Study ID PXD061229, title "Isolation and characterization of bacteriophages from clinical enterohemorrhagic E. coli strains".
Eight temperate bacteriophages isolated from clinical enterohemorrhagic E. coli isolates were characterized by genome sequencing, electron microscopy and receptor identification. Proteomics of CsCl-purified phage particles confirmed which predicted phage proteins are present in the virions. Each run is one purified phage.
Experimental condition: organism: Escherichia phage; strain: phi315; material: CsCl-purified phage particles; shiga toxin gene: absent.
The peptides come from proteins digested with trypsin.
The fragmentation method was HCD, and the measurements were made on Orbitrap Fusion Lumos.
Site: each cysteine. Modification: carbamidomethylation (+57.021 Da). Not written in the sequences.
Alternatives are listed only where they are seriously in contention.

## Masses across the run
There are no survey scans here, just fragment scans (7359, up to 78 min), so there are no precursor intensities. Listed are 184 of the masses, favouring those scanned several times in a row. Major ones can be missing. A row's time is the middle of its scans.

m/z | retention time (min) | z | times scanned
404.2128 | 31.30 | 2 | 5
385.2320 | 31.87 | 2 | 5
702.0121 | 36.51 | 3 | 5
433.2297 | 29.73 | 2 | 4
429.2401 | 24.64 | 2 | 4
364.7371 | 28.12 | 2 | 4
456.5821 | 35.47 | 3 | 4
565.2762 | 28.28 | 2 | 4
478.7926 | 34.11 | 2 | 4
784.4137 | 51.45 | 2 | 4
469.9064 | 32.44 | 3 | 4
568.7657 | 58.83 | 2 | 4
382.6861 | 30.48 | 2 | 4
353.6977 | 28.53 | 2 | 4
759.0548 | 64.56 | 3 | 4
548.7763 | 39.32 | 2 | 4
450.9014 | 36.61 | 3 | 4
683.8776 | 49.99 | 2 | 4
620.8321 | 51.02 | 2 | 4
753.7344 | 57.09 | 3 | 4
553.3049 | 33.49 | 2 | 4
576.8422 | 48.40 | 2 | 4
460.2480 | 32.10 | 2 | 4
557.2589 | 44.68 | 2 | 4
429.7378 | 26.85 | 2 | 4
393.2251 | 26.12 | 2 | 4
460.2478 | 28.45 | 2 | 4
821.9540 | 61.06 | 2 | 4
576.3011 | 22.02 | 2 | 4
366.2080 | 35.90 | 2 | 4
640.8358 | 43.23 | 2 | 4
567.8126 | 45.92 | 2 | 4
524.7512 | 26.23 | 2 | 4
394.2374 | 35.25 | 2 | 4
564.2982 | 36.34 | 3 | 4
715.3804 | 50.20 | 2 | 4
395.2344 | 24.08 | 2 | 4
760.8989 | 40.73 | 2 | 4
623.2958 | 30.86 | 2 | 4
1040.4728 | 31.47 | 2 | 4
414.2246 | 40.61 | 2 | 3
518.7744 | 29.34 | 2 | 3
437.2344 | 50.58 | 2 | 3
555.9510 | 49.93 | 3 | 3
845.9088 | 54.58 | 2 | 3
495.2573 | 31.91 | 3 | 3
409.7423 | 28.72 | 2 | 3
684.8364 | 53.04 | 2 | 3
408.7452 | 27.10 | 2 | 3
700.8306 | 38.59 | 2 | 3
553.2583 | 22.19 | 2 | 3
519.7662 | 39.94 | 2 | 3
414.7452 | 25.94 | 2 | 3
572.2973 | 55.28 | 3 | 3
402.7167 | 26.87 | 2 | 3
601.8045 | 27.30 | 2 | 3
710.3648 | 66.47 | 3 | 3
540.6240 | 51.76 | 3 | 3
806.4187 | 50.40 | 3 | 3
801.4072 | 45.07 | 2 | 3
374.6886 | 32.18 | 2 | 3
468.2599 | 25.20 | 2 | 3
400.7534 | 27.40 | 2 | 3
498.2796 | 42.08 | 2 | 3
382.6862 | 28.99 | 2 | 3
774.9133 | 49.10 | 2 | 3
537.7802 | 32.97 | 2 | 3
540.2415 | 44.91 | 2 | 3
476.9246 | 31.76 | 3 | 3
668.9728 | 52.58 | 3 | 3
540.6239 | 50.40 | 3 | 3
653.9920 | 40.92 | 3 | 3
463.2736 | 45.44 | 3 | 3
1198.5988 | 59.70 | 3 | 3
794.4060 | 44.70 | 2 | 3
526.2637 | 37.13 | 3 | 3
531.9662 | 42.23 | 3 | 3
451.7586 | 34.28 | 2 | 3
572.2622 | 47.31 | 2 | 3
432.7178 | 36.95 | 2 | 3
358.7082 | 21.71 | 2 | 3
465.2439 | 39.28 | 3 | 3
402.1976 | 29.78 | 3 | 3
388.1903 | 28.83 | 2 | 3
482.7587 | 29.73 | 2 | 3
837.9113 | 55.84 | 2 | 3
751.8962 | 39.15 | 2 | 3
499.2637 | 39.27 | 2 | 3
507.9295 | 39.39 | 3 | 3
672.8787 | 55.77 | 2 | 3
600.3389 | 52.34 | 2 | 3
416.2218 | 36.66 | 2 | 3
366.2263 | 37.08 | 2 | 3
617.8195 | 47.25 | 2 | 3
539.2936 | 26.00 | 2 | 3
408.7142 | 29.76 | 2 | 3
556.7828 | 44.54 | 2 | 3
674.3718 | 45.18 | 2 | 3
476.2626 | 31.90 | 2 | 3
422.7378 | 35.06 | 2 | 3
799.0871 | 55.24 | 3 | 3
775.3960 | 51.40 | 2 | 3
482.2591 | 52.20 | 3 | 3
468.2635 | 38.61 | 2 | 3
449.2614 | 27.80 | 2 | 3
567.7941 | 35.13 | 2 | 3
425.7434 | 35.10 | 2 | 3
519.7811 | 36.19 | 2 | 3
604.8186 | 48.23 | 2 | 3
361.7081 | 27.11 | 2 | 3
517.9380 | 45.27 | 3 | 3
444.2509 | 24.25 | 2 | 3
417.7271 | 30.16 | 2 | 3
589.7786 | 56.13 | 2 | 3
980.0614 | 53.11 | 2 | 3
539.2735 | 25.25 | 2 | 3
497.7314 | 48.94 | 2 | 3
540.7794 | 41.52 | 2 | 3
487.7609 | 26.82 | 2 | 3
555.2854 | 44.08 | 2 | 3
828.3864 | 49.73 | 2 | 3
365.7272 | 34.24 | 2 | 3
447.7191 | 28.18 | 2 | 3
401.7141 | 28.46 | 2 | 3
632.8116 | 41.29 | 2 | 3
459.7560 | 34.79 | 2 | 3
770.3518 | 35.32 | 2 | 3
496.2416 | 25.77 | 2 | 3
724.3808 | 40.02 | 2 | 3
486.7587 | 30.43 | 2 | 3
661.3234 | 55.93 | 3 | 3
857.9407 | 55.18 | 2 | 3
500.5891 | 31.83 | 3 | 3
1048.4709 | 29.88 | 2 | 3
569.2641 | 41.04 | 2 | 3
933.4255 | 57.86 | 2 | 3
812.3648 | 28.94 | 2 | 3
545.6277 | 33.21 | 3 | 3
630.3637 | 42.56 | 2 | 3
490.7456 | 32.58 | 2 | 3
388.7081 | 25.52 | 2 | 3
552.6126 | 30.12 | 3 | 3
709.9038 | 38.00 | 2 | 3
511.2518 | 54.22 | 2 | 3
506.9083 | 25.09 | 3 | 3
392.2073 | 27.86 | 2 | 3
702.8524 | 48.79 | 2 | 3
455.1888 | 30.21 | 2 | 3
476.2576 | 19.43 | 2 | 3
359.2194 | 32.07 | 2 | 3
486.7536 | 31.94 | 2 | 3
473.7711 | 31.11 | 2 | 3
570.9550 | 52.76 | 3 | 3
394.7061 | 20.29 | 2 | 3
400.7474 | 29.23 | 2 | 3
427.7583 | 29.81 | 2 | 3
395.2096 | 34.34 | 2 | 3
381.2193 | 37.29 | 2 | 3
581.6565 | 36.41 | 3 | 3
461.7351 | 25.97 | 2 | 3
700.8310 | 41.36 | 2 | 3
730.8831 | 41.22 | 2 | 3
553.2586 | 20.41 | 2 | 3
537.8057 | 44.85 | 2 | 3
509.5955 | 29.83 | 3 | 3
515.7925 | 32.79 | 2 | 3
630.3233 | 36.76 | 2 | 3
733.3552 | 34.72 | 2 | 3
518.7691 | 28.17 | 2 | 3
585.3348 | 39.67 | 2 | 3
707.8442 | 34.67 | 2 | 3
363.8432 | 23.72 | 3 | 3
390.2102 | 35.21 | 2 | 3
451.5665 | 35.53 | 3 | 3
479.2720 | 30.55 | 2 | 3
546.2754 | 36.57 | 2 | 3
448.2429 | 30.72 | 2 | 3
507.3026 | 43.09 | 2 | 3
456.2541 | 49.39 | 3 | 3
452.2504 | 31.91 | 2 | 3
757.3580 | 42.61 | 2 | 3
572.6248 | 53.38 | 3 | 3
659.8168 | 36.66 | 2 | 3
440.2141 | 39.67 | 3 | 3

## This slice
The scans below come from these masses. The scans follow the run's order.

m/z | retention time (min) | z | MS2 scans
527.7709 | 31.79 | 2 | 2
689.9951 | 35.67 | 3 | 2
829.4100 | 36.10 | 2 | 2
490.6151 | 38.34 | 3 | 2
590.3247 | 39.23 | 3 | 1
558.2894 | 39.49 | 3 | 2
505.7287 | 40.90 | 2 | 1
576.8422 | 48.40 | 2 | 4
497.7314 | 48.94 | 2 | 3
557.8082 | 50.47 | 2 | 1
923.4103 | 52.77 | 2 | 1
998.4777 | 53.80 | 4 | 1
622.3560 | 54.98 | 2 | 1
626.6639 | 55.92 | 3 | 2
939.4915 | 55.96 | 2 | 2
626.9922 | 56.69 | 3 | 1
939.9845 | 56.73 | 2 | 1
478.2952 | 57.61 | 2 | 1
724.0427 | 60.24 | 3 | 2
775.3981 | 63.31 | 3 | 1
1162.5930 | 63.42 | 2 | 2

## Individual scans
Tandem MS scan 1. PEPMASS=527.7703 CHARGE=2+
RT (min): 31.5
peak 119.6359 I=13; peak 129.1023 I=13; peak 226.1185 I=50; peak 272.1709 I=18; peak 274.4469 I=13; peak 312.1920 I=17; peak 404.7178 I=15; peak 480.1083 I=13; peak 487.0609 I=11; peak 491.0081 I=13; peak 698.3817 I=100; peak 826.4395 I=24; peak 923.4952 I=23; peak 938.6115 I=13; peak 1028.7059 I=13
Peptide call: MPQPESLPR (almost certain)
Peak identities:
y2	272.1709
y6	698.3817
y7	826.4395
y8	923.4952
y7-H2O++	404.7178
int(PQ)	226.1185

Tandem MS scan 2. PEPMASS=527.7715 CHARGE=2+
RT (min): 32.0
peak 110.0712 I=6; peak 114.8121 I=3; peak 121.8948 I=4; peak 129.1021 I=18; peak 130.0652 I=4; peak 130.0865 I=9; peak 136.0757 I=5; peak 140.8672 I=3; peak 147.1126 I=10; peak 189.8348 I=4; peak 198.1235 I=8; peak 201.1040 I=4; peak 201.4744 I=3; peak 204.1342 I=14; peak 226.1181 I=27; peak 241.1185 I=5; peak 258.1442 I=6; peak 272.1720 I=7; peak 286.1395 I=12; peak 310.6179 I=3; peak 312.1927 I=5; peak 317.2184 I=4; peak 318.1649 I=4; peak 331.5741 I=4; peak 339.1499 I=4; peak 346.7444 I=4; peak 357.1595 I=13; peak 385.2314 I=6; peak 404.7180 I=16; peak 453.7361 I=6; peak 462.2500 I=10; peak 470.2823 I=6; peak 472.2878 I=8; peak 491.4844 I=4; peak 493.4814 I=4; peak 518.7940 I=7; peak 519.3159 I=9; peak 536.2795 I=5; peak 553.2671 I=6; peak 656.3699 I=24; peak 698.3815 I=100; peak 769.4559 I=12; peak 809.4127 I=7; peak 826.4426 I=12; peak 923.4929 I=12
The same precursor as scan 1. Recurring here: scan 1's y2, y6, y7 and y8.
Peptide call: MPQPESLPR (almost certain)
Peak identities:
y2	272.1720
y4	472.2878
y6	698.3815
y7	826.4426
y8	923.4929
y8++	462.2500
b3	357.1595
y7-NH3	809.4127
y7-H2O++	404.7180
y8-NH3++	453.7361
b3-H2O	339.1499
a2	201.1040
int(PQ-CO)	198.1235
int(PQ)	226.1181

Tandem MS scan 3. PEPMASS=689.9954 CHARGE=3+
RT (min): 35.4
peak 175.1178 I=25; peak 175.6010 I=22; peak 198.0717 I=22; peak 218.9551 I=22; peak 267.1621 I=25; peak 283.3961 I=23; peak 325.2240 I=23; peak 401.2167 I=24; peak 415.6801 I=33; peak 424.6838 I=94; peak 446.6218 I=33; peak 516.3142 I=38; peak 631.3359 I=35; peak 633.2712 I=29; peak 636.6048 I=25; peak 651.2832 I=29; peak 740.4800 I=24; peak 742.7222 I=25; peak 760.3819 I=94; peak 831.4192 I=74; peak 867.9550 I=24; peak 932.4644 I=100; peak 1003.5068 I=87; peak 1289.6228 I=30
Peptide call: QHAENAQSAQATAEDVLER (almost certain)
Peak identities:
y1	175.1178
y4	516.3142
y5	631.3359
y6	760.3819
y7	831.4192
y8	932.4644
y9	1003.5068
y12	1289.6228
b6	651.2832
b6-H2O	633.2712
b8-H2O++	424.6838

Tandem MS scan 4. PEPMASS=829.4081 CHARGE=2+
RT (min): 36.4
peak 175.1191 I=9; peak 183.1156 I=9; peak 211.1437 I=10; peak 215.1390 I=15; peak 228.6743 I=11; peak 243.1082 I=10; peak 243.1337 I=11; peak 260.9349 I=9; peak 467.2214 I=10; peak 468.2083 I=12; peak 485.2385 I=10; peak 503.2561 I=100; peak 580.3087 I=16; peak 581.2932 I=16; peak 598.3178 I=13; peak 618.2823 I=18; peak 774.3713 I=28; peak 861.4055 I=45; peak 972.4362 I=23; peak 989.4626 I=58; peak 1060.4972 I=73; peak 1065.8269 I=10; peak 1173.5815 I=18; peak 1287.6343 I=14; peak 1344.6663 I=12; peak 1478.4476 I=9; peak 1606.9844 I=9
Peptide call: ELAGNLAQSGVDPSSGR (almost certain)
Peak identities:
y1	175.1191
y5	503.2561
y6	618.2823
y8	774.3713
y9	861.4055
y10	989.4626
y11	1060.4972
y12	1173.5815
y13	1287.6343
b2	243.1337
b5	485.2385
b6	598.3178
y10-NH3	972.4362
b5-H2O	467.2214
b5-NH3	468.2083
b6-H2O	580.3087
b6-NH3	581.2932
a2	215.1390
int(AGN)	243.1082

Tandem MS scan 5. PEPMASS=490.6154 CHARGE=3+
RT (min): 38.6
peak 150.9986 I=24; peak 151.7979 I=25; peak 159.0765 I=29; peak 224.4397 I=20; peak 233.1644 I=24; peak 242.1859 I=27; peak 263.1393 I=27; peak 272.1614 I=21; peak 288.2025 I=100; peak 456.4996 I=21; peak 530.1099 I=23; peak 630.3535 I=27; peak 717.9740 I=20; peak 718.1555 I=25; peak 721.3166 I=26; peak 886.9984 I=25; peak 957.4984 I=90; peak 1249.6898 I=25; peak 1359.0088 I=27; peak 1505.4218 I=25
Peptide call: TGLLKPTELNDIR (highly likely)
Peak identities:
y2	288.2025
y5	630.3535
y8	957.4984
b2	159.0765
b3	272.1614
int(LK)	242.1859

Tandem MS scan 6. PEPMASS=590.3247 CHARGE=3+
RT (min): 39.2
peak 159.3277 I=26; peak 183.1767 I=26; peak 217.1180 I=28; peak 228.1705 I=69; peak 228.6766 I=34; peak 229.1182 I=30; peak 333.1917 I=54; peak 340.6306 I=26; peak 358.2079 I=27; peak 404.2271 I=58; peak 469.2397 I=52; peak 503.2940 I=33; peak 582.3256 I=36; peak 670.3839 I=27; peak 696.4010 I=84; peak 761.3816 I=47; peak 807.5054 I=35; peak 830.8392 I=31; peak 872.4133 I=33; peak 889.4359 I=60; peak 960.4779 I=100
Peptide call: VKPTAAQIAQEEVAWK (almost certain)
Peak identities:
y2	333.1917
y3	404.2271
y4	503.2940
y6	761.3816
y7	889.4359
y8	960.4779
b2	228.1705
b7	696.4010
y7-NH3	872.4133
int(EV)	229.1182
int(PTAAQ)	469.2397
int(PTAAQI)	582.3256

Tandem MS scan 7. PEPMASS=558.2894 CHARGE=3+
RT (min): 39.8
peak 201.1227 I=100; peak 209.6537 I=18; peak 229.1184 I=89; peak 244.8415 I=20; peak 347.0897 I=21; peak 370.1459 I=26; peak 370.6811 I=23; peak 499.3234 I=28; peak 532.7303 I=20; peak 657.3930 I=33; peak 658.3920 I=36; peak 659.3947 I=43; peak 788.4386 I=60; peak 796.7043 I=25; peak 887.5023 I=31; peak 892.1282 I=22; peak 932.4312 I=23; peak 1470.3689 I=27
Peptide call: no peptide assigned

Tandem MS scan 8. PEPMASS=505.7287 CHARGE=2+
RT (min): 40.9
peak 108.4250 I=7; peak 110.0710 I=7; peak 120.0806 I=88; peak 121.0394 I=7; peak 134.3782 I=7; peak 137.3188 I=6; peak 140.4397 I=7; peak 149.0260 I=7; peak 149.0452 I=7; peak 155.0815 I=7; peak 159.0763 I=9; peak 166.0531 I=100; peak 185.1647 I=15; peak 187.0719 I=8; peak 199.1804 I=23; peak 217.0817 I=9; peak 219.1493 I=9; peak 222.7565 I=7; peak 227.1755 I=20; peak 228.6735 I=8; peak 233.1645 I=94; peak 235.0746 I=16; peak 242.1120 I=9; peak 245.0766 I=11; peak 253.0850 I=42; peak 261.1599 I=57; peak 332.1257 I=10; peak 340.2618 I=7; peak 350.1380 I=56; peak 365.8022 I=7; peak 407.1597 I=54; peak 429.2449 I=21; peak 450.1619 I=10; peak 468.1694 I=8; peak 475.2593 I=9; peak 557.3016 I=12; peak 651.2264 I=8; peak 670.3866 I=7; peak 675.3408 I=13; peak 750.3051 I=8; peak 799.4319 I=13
Peptide call: IFVDEGPSM[Oxidation] (almost certain)
Peak identities:
y1	166.0531
y2	253.0850
y3	350.1380
y4	407.1597
y6	651.2264
b2	261.1599
b4	475.2593
y2-H2O	235.0746
y3-H2O	332.1257
a2	233.1645
int(GP)	155.0815
int(EG-CO)	159.0763
int(EG)	187.0719
int(DE-CO)	217.0817
int(GPS)	242.1120
int(DE)	245.0766
imm F	120.0806

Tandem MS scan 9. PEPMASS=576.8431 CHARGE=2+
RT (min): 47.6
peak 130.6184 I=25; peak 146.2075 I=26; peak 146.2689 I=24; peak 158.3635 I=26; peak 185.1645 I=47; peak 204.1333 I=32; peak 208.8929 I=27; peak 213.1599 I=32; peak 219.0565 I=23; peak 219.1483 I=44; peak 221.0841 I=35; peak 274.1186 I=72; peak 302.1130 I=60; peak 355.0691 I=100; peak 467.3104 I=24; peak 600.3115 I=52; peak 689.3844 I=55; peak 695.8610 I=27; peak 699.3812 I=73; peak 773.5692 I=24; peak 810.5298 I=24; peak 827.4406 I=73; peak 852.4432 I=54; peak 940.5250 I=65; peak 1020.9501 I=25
Peptide call: VLLQVVYYR (almost certain)
Peak identities:
y4	600.3115
y5	699.3812
y6	827.4406
y7	940.5250
b2	213.1599
a2	185.1645

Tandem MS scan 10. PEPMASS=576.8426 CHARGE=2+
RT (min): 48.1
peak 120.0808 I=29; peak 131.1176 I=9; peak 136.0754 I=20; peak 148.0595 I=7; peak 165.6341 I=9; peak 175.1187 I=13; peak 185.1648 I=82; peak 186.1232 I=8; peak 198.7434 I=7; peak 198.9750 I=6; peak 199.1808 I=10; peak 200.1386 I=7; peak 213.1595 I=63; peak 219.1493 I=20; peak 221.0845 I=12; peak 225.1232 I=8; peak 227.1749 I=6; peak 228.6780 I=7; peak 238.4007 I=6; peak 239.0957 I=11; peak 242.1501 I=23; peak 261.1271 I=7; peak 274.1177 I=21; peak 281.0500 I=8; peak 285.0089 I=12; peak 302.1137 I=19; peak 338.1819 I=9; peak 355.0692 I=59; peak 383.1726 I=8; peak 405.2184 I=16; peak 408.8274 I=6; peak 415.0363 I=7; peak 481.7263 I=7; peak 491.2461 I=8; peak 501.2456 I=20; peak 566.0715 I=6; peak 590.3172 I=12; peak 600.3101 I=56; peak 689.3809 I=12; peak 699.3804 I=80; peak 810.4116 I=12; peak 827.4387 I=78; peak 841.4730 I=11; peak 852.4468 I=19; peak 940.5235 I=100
Same precursor as scan 9. Recurring here: that scan's b2, y4, y5, y6 and y7.
Peptide call: VLLQVVYYR (almost certain)
Peak identities:
y1	175.1187
y2	338.1819
y3	501.2456
y4	600.3101
y5	699.3804
y6	827.4387
y7	940.5235
b2	213.1595
y6-NH3	810.4116
a2	185.1648
int(LL-CO)	199.1808
int(LL)	227.1749
int(LQ)	242.1501
imm Y	136.0754

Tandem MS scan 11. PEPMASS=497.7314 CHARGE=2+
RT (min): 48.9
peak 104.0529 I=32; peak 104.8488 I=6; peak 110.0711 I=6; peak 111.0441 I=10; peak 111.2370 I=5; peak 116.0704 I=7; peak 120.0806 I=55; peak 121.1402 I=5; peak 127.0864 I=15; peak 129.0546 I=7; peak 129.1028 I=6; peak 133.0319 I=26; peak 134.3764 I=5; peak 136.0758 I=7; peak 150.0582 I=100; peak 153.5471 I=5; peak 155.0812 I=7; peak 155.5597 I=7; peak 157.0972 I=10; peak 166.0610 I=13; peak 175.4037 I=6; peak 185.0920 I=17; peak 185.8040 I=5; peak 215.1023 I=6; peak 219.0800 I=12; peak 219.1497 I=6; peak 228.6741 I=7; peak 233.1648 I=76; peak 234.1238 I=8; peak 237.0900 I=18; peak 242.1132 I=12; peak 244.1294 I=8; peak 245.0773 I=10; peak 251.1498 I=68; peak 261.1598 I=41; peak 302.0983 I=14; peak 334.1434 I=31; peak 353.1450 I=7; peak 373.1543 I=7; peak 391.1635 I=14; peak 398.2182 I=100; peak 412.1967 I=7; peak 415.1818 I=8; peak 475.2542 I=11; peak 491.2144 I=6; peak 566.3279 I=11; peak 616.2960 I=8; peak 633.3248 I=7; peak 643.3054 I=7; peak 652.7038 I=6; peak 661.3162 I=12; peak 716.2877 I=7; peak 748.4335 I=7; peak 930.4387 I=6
Compared with scan 8, this peptide measures about 15.99 Da lighter. Shared peaks include that scan's b2 and b4. Shifted by that mass: scan 8's y1 to 150.0582, y2 to 237.0900, y3 to 334.1434, y4 to 391.1635.
Peptide call: IFVDEGPSM (almost certain)
Peak identities:
y1	150.0582
y2	237.0900
y3	334.1434
y4	391.1635
b2	261.1598
b4	475.2542
b6	661.3162
y2-H2O	219.0800
y4-H2O	373.1543
y7-H2O	716.2877
b6-H2O	643.3054
a2	233.1648
a6	633.3248
int(GP-CO)	127.0864
int(GP)	155.0812
int(PS-CO)	157.0972
int(PS)	185.0920
int(VD)	215.1023
int(GPS)	242.1132
int(DE)	245.0773
int(DEG)	302.0983
int(FVDE)	491.2144
imm M	104.0529
imm F	120.0806

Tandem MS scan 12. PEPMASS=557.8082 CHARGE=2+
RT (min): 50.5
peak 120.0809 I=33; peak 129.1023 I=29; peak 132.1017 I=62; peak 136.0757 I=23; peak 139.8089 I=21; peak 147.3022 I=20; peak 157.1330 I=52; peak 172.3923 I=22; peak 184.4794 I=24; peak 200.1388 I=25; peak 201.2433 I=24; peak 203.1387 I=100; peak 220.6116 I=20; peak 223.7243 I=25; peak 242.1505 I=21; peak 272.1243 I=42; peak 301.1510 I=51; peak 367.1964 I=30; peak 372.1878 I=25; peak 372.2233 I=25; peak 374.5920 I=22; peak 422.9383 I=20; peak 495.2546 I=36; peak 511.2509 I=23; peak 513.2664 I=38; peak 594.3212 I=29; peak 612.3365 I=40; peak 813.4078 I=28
Peptide call: EAAIQVSNVAI (about even); EAAIQVSNVAL (about even)
Peak identities, assuming the first:
y1	132.1017
y2	203.1387
b3	272.1243
b5	513.2664
b6	612.3365
b8	813.4078
b4-H2O	367.1964
b5-H2O	495.2546
b6-H2O	594.3212
int(IQ)	242.1505
int(VSN)	301.1510
int(SNVA)	372.1878

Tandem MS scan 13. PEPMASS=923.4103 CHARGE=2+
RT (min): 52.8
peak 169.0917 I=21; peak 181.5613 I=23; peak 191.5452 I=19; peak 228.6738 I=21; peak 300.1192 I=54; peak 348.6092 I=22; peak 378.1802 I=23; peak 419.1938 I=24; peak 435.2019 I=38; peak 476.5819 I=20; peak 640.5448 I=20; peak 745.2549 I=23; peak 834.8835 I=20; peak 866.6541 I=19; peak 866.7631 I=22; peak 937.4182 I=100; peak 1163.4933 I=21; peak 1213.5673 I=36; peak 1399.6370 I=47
Peptide call: SPDFGEYIGTSWAGCAK (highly likely)
Peak identities:
y3	378.1802
y4	435.2019
y9	937.4182
y11	1213.5673
y13	1399.6370
b3	300.1192

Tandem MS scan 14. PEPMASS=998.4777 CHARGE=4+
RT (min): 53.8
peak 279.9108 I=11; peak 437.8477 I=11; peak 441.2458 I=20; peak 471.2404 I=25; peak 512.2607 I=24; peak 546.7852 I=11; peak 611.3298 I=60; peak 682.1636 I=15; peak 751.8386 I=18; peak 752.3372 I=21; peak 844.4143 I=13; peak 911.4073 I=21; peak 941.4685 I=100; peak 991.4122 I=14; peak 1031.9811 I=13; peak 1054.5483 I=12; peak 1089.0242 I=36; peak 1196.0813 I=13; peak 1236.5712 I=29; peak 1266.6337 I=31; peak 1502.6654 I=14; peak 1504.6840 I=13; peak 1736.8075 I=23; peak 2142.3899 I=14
Peptide call: NIHFVPFMTDENGVNVPTNKPEEDPDIPGIGYYGSK (highly likely)
Peak identities:
y8	844.4143
y9	941.4685
y9++	471.2404
y10	1054.5483
y12	1266.6337
y16	1736.8075
y20++	1089.0242
b4	512.2607
b5	611.3298
b13	1502.6654
b13++	751.8386
y19-NH3++	1031.9811
int(PTNK)	441.2458
b13++ isotope	752.3372

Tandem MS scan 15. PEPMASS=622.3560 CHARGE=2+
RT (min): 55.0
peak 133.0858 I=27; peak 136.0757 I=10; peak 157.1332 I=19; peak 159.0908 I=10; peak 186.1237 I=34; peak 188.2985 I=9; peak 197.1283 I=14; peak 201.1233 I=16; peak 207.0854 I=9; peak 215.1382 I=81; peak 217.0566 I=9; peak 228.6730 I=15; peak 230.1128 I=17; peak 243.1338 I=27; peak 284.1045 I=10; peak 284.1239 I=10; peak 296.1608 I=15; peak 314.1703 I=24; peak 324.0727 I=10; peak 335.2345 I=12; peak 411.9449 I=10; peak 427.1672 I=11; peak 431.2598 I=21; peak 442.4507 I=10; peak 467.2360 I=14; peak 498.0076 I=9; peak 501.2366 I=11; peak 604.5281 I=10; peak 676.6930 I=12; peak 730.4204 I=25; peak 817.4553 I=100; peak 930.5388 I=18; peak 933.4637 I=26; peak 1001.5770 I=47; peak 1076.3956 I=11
Peptide call: EIAISWINGLK (almost certain)
Peak identities:
y4	431.2598
y6	730.4204
y7	817.4553
y8	930.5388
y9	1001.5770
b2	243.1338
b3	314.1703
b3-H2O	296.1608
a2	215.1382
int(IS)	201.1233
imm W	159.0908

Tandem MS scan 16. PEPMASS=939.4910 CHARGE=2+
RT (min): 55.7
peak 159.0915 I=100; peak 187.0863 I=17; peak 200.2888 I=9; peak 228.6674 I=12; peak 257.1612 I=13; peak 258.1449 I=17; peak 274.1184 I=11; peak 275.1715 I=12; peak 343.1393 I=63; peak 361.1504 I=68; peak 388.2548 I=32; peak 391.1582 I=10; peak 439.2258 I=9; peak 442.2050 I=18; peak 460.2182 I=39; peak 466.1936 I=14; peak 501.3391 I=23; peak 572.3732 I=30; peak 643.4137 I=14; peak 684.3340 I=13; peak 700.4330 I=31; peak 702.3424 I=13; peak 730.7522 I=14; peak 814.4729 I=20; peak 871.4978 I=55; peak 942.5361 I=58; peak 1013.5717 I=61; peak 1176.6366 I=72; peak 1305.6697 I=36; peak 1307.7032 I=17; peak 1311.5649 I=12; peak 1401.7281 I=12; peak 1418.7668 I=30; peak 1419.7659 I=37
Peptide call: SSWVLEYAAGNGAALLQK (almost certain)
Peak identities:
y2	275.1715
y3	388.2548
y4	501.3391
y5	572.3732
y6	643.4137
y7	700.4330
y8	814.4729
y9	871.4978
y10	942.5361
y11	1013.5717
y12	1176.6366
y13	1305.6697
y14	1418.7668
b3	361.1504
b4	460.2182
b6	702.3424
y2-H2O	257.1612
y2-NH3	258.1449
y14-NH3	1401.7281
b3-H2O	343.1393
b4-H2O	442.2050
b6-H2O	684.3340
int(SW)	274.1184
imm W	159.0915
y14 isotope	1419.7659

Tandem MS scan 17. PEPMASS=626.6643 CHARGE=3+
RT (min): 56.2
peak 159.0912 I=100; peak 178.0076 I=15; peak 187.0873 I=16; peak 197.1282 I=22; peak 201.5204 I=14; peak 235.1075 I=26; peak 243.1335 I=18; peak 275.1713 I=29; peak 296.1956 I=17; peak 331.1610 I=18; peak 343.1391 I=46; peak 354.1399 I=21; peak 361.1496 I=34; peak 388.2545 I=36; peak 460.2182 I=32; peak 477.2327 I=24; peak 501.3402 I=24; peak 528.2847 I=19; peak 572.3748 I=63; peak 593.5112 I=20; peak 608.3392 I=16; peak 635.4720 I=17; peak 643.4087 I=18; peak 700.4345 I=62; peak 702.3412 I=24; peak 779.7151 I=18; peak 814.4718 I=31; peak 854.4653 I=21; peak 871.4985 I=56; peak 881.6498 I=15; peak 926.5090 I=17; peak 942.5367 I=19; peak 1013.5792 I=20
The same neutral mass as scan 16, in a different charge state and at about the same time. Recurring here: scan 16's y4, y5, y6, y7, y8, y9, y10 and y11.
Peptide call: SSWVLEYAAGNGAALLQK (almost certain)
Peak identities:
y2	275.1713
y3	388.2545
y4	501.3402
y5	572.3748
y6	643.4087
y7	700.4345
y8	814.4718
y9	871.4985
y10	942.5367
y11	1013.5792
b3	361.1496
b4	460.2182
b6	702.3412
y9-NH3	854.4653
b3-H2O	343.1391
int(YA)	235.1075
int(LE)	243.1335
int(LEYA)	477.2327
int(WVLE)	528.2847
imm W	159.0912

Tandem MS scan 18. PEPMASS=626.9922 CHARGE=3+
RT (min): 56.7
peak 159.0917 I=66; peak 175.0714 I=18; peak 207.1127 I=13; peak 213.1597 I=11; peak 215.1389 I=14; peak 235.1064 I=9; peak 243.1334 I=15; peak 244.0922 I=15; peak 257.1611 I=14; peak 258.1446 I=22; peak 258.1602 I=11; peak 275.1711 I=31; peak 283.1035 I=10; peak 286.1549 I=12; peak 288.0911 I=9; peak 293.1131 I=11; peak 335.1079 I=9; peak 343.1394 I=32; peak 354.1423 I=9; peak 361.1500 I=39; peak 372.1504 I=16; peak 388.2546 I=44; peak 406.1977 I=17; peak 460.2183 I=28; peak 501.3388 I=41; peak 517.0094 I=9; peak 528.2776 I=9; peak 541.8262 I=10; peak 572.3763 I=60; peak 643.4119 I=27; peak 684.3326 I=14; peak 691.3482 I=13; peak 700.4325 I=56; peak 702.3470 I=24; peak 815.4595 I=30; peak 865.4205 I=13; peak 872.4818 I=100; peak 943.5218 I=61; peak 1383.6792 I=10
Against scan 17, the neutral mass is about 0.98 Da heavier. Shared peaks include scan 17's b4, b6, y2, y3, y4, y5, y6 and y7. Moved by the same mass: that scan's y8 to 815.4595, y9 to 872.4818, y10 to 943.5218.
Peptide call: SSWVLEYAAGN[Deamidated]GAALLQK (almost certain)
Peak identities:
y2	275.1711
y3	388.2546
y4	501.3388
y5	572.3763
y6	643.4119
y7	700.4325
y8	815.4595
y9	872.4818
y10	943.5218
b2	175.0714
b3	361.1500
b4	460.2183
b6	702.3470
y2-H2O	257.1611
y2-NH3	258.1446
b3-H2O	343.1394
b6-H2O	684.3326
int(YA-CO)	207.1127
int(VL)	213.1597
int(LE-CO)	215.1389
int(YA)	235.1064
int(LE)	243.1334
int(AGN[Deamidated])	244.0922
int(WV-CO)	258.1602
int(WV)	286.1549
int(EY)	293.1131
int(LEY)	406.1977
int(WVLE)	528.2776
imm W	159.0917

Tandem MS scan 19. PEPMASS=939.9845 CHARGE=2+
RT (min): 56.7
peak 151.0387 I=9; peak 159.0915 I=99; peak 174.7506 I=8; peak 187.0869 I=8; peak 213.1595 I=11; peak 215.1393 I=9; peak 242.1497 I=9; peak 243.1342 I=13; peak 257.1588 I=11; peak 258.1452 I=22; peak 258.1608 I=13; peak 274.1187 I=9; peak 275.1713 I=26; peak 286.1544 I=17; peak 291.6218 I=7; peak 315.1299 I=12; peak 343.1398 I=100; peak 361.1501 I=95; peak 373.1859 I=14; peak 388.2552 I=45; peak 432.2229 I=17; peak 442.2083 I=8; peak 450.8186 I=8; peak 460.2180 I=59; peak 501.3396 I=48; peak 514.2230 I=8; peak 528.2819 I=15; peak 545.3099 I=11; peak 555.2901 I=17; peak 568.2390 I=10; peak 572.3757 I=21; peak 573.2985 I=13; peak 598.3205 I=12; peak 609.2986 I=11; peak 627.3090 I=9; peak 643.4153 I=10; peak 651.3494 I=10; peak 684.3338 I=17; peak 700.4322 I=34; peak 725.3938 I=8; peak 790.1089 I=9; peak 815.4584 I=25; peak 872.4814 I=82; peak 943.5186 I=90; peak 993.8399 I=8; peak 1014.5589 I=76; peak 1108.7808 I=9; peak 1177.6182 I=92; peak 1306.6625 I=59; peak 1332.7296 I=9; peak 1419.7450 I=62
The same neutral mass as scan 18, at another charge and at about the same time. Recurring here: scan 18's y3, y4, y5, y6, y7, y8, y9 and y10.
Peptide call: SSWVLEYAAGN[Deamidated]GAALLQK (almost certain)
Peak identities:
y2	275.1713
y3	388.2552
y4	501.3396
y5	572.3757
y6	643.4153
y7	700.4322
y8	815.4584
y9	872.4814
y10	943.5186
y11	1014.5589
y12	1177.6182
y13	1306.6625
y14	1419.7450
b3	361.1501
b4	460.2180
b5	573.2985
y2-H2O	257.1588
y2-NH3	258.1452
b3-H2O	343.1398
b4-H2O	442.2083
b5-H2O	555.2901
b6-H2O	684.3338
a4	432.2229
a5	545.3099
int(VL)	213.1595
int(LE-CO)	215.1393
int(LQ)	242.1497
int(LE)	243.1342
int(WV-CO)	258.1608
int(SW)	274.1187
int(WV)	286.1544
int(AAGN[Deamidated])	315.1299
int(SWV)	373.1859
int(WVLE)	528.2819
imm W	159.0915

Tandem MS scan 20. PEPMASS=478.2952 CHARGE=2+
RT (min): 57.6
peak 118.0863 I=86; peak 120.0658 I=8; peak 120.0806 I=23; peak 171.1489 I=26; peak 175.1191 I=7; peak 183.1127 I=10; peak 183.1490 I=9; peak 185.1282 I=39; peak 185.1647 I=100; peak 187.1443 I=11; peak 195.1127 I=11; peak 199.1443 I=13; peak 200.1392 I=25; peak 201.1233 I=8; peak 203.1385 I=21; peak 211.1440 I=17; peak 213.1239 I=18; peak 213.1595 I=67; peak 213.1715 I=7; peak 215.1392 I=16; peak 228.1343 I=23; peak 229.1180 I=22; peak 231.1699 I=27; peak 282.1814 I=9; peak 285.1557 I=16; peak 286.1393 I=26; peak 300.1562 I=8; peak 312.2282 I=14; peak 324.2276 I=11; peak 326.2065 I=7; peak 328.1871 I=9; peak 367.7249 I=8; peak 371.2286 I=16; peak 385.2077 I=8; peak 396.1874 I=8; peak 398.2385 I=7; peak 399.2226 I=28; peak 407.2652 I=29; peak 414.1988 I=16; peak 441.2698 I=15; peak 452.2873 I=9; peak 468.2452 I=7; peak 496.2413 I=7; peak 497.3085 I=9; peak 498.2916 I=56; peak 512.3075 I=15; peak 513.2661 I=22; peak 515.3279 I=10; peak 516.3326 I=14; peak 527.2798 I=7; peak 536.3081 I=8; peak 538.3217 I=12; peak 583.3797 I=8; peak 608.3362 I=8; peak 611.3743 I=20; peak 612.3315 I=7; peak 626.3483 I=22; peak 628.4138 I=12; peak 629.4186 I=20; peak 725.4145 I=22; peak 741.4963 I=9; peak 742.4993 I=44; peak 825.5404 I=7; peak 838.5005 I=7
Peptide call: VIVEGINLV (almost certain)
Peak identities:
y1	118.0863
y2	231.1699
b2	213.1595
b3	312.2282
b4	441.2698
b5	498.2916
b6	611.3743
b7	725.4145
b8	838.5005
y3-NH3	328.1871
y6-H2O	626.3483
a2	185.1647
a6	583.3797
int(GIN)	285.1557
int(VEG)	286.1393
int(EGI)	300.1562
int(GINL)	398.2385
int(IVEG)	399.2226
int(EGIN)	414.1988

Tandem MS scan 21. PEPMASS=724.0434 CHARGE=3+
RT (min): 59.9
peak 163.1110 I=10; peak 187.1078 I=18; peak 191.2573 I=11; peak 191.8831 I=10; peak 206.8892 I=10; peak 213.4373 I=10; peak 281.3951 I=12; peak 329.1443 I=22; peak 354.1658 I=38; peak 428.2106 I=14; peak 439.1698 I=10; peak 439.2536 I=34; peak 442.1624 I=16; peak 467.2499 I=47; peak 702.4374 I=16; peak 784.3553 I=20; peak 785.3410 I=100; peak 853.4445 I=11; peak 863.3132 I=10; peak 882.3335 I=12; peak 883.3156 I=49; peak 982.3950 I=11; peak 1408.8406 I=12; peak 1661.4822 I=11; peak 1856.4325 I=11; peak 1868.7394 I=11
Peptide call: none found

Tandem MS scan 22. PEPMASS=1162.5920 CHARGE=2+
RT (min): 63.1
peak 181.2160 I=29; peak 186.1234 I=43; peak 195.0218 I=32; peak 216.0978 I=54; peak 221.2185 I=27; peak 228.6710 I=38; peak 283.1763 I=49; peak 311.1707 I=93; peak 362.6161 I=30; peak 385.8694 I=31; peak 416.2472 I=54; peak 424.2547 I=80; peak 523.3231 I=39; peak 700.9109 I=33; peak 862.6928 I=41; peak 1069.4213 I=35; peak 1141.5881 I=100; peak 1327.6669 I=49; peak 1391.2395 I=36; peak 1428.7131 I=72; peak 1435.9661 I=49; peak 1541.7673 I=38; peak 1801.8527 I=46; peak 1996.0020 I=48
Peptide call: SQIPDELLTWPEEVAAGALER (highly likely)
Peak identities:
y11	1141.5881
y12	1327.6669
y13	1428.7131
y18	1996.0020
b2	216.0978
b3-H2O	311.1707

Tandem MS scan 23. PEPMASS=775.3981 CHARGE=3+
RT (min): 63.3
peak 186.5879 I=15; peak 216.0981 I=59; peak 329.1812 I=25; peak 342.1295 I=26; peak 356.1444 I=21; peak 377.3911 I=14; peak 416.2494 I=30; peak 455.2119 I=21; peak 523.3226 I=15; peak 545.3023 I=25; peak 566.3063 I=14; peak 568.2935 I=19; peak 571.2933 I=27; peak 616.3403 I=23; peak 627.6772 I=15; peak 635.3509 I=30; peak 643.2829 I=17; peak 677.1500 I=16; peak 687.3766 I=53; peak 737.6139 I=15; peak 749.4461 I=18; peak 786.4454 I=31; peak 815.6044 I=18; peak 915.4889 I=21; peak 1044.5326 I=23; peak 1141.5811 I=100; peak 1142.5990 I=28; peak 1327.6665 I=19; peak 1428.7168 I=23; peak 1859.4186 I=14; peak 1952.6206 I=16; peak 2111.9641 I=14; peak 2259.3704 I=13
Same neutral mass as scan 22, at another charge and at about the same time. Recurring here: scan 22's b2, y11, y12 and y13.
Peptide call: SQIPDELLTWPEEVAAGALER (almost certain)
Peak identities:
y5	545.3023
y6	616.3403
y7	687.3766
y8	786.4454
y9	915.4889
y10	1044.5326
y11	1141.5811
y11++	571.2933
y12	1327.6665
y13	1428.7168
b2	216.0981
b3	329.1812
int(PDE)	342.1295
int(PEE)	356.1444
int(IPDE)	455.2119
int(PDELL)	568.2935

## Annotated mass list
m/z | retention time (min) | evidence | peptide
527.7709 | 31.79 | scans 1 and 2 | MPQPESLPR
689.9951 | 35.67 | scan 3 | QHAENAQSAQATAEDVLER
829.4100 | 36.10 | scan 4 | ELAGNLAQSGVDPSSGR
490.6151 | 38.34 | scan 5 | TGLLKPTELNDIR
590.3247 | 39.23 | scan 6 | VKPTAAQIAQEEVAWK
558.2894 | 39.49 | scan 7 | unassigned
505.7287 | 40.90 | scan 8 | IFVDEGPSM[Oxidation]
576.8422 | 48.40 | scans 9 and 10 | VLLQVVYYR
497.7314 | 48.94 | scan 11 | IFVDEGPSM
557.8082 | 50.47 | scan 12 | EAAIQVSNVAI (I or L uncertain)
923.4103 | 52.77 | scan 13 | SPDFGEYIGTSWAGCAK
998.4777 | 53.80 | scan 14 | NIHFVPFMTDENGVNVPTNKPEEDPDIPGIGYYGSK
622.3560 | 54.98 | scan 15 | EIAISWINGLK
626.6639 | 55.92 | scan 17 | SSWVLEYAAGNGAALLQK
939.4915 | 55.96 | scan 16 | SSWVLEYAAGNGAALLQK
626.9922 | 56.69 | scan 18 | SSWVLEYAAGN[Deamidated]GAALLQK
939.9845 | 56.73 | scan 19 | SSWVLEYAAGN[Deamidated]GAALLQK
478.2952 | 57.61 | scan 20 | VIVEGINLV
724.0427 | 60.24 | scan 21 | unassigned
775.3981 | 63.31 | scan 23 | SQIPDELLTWPEEVAAGALER
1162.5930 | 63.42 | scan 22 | SQIPDELLTWPEEVAAGALER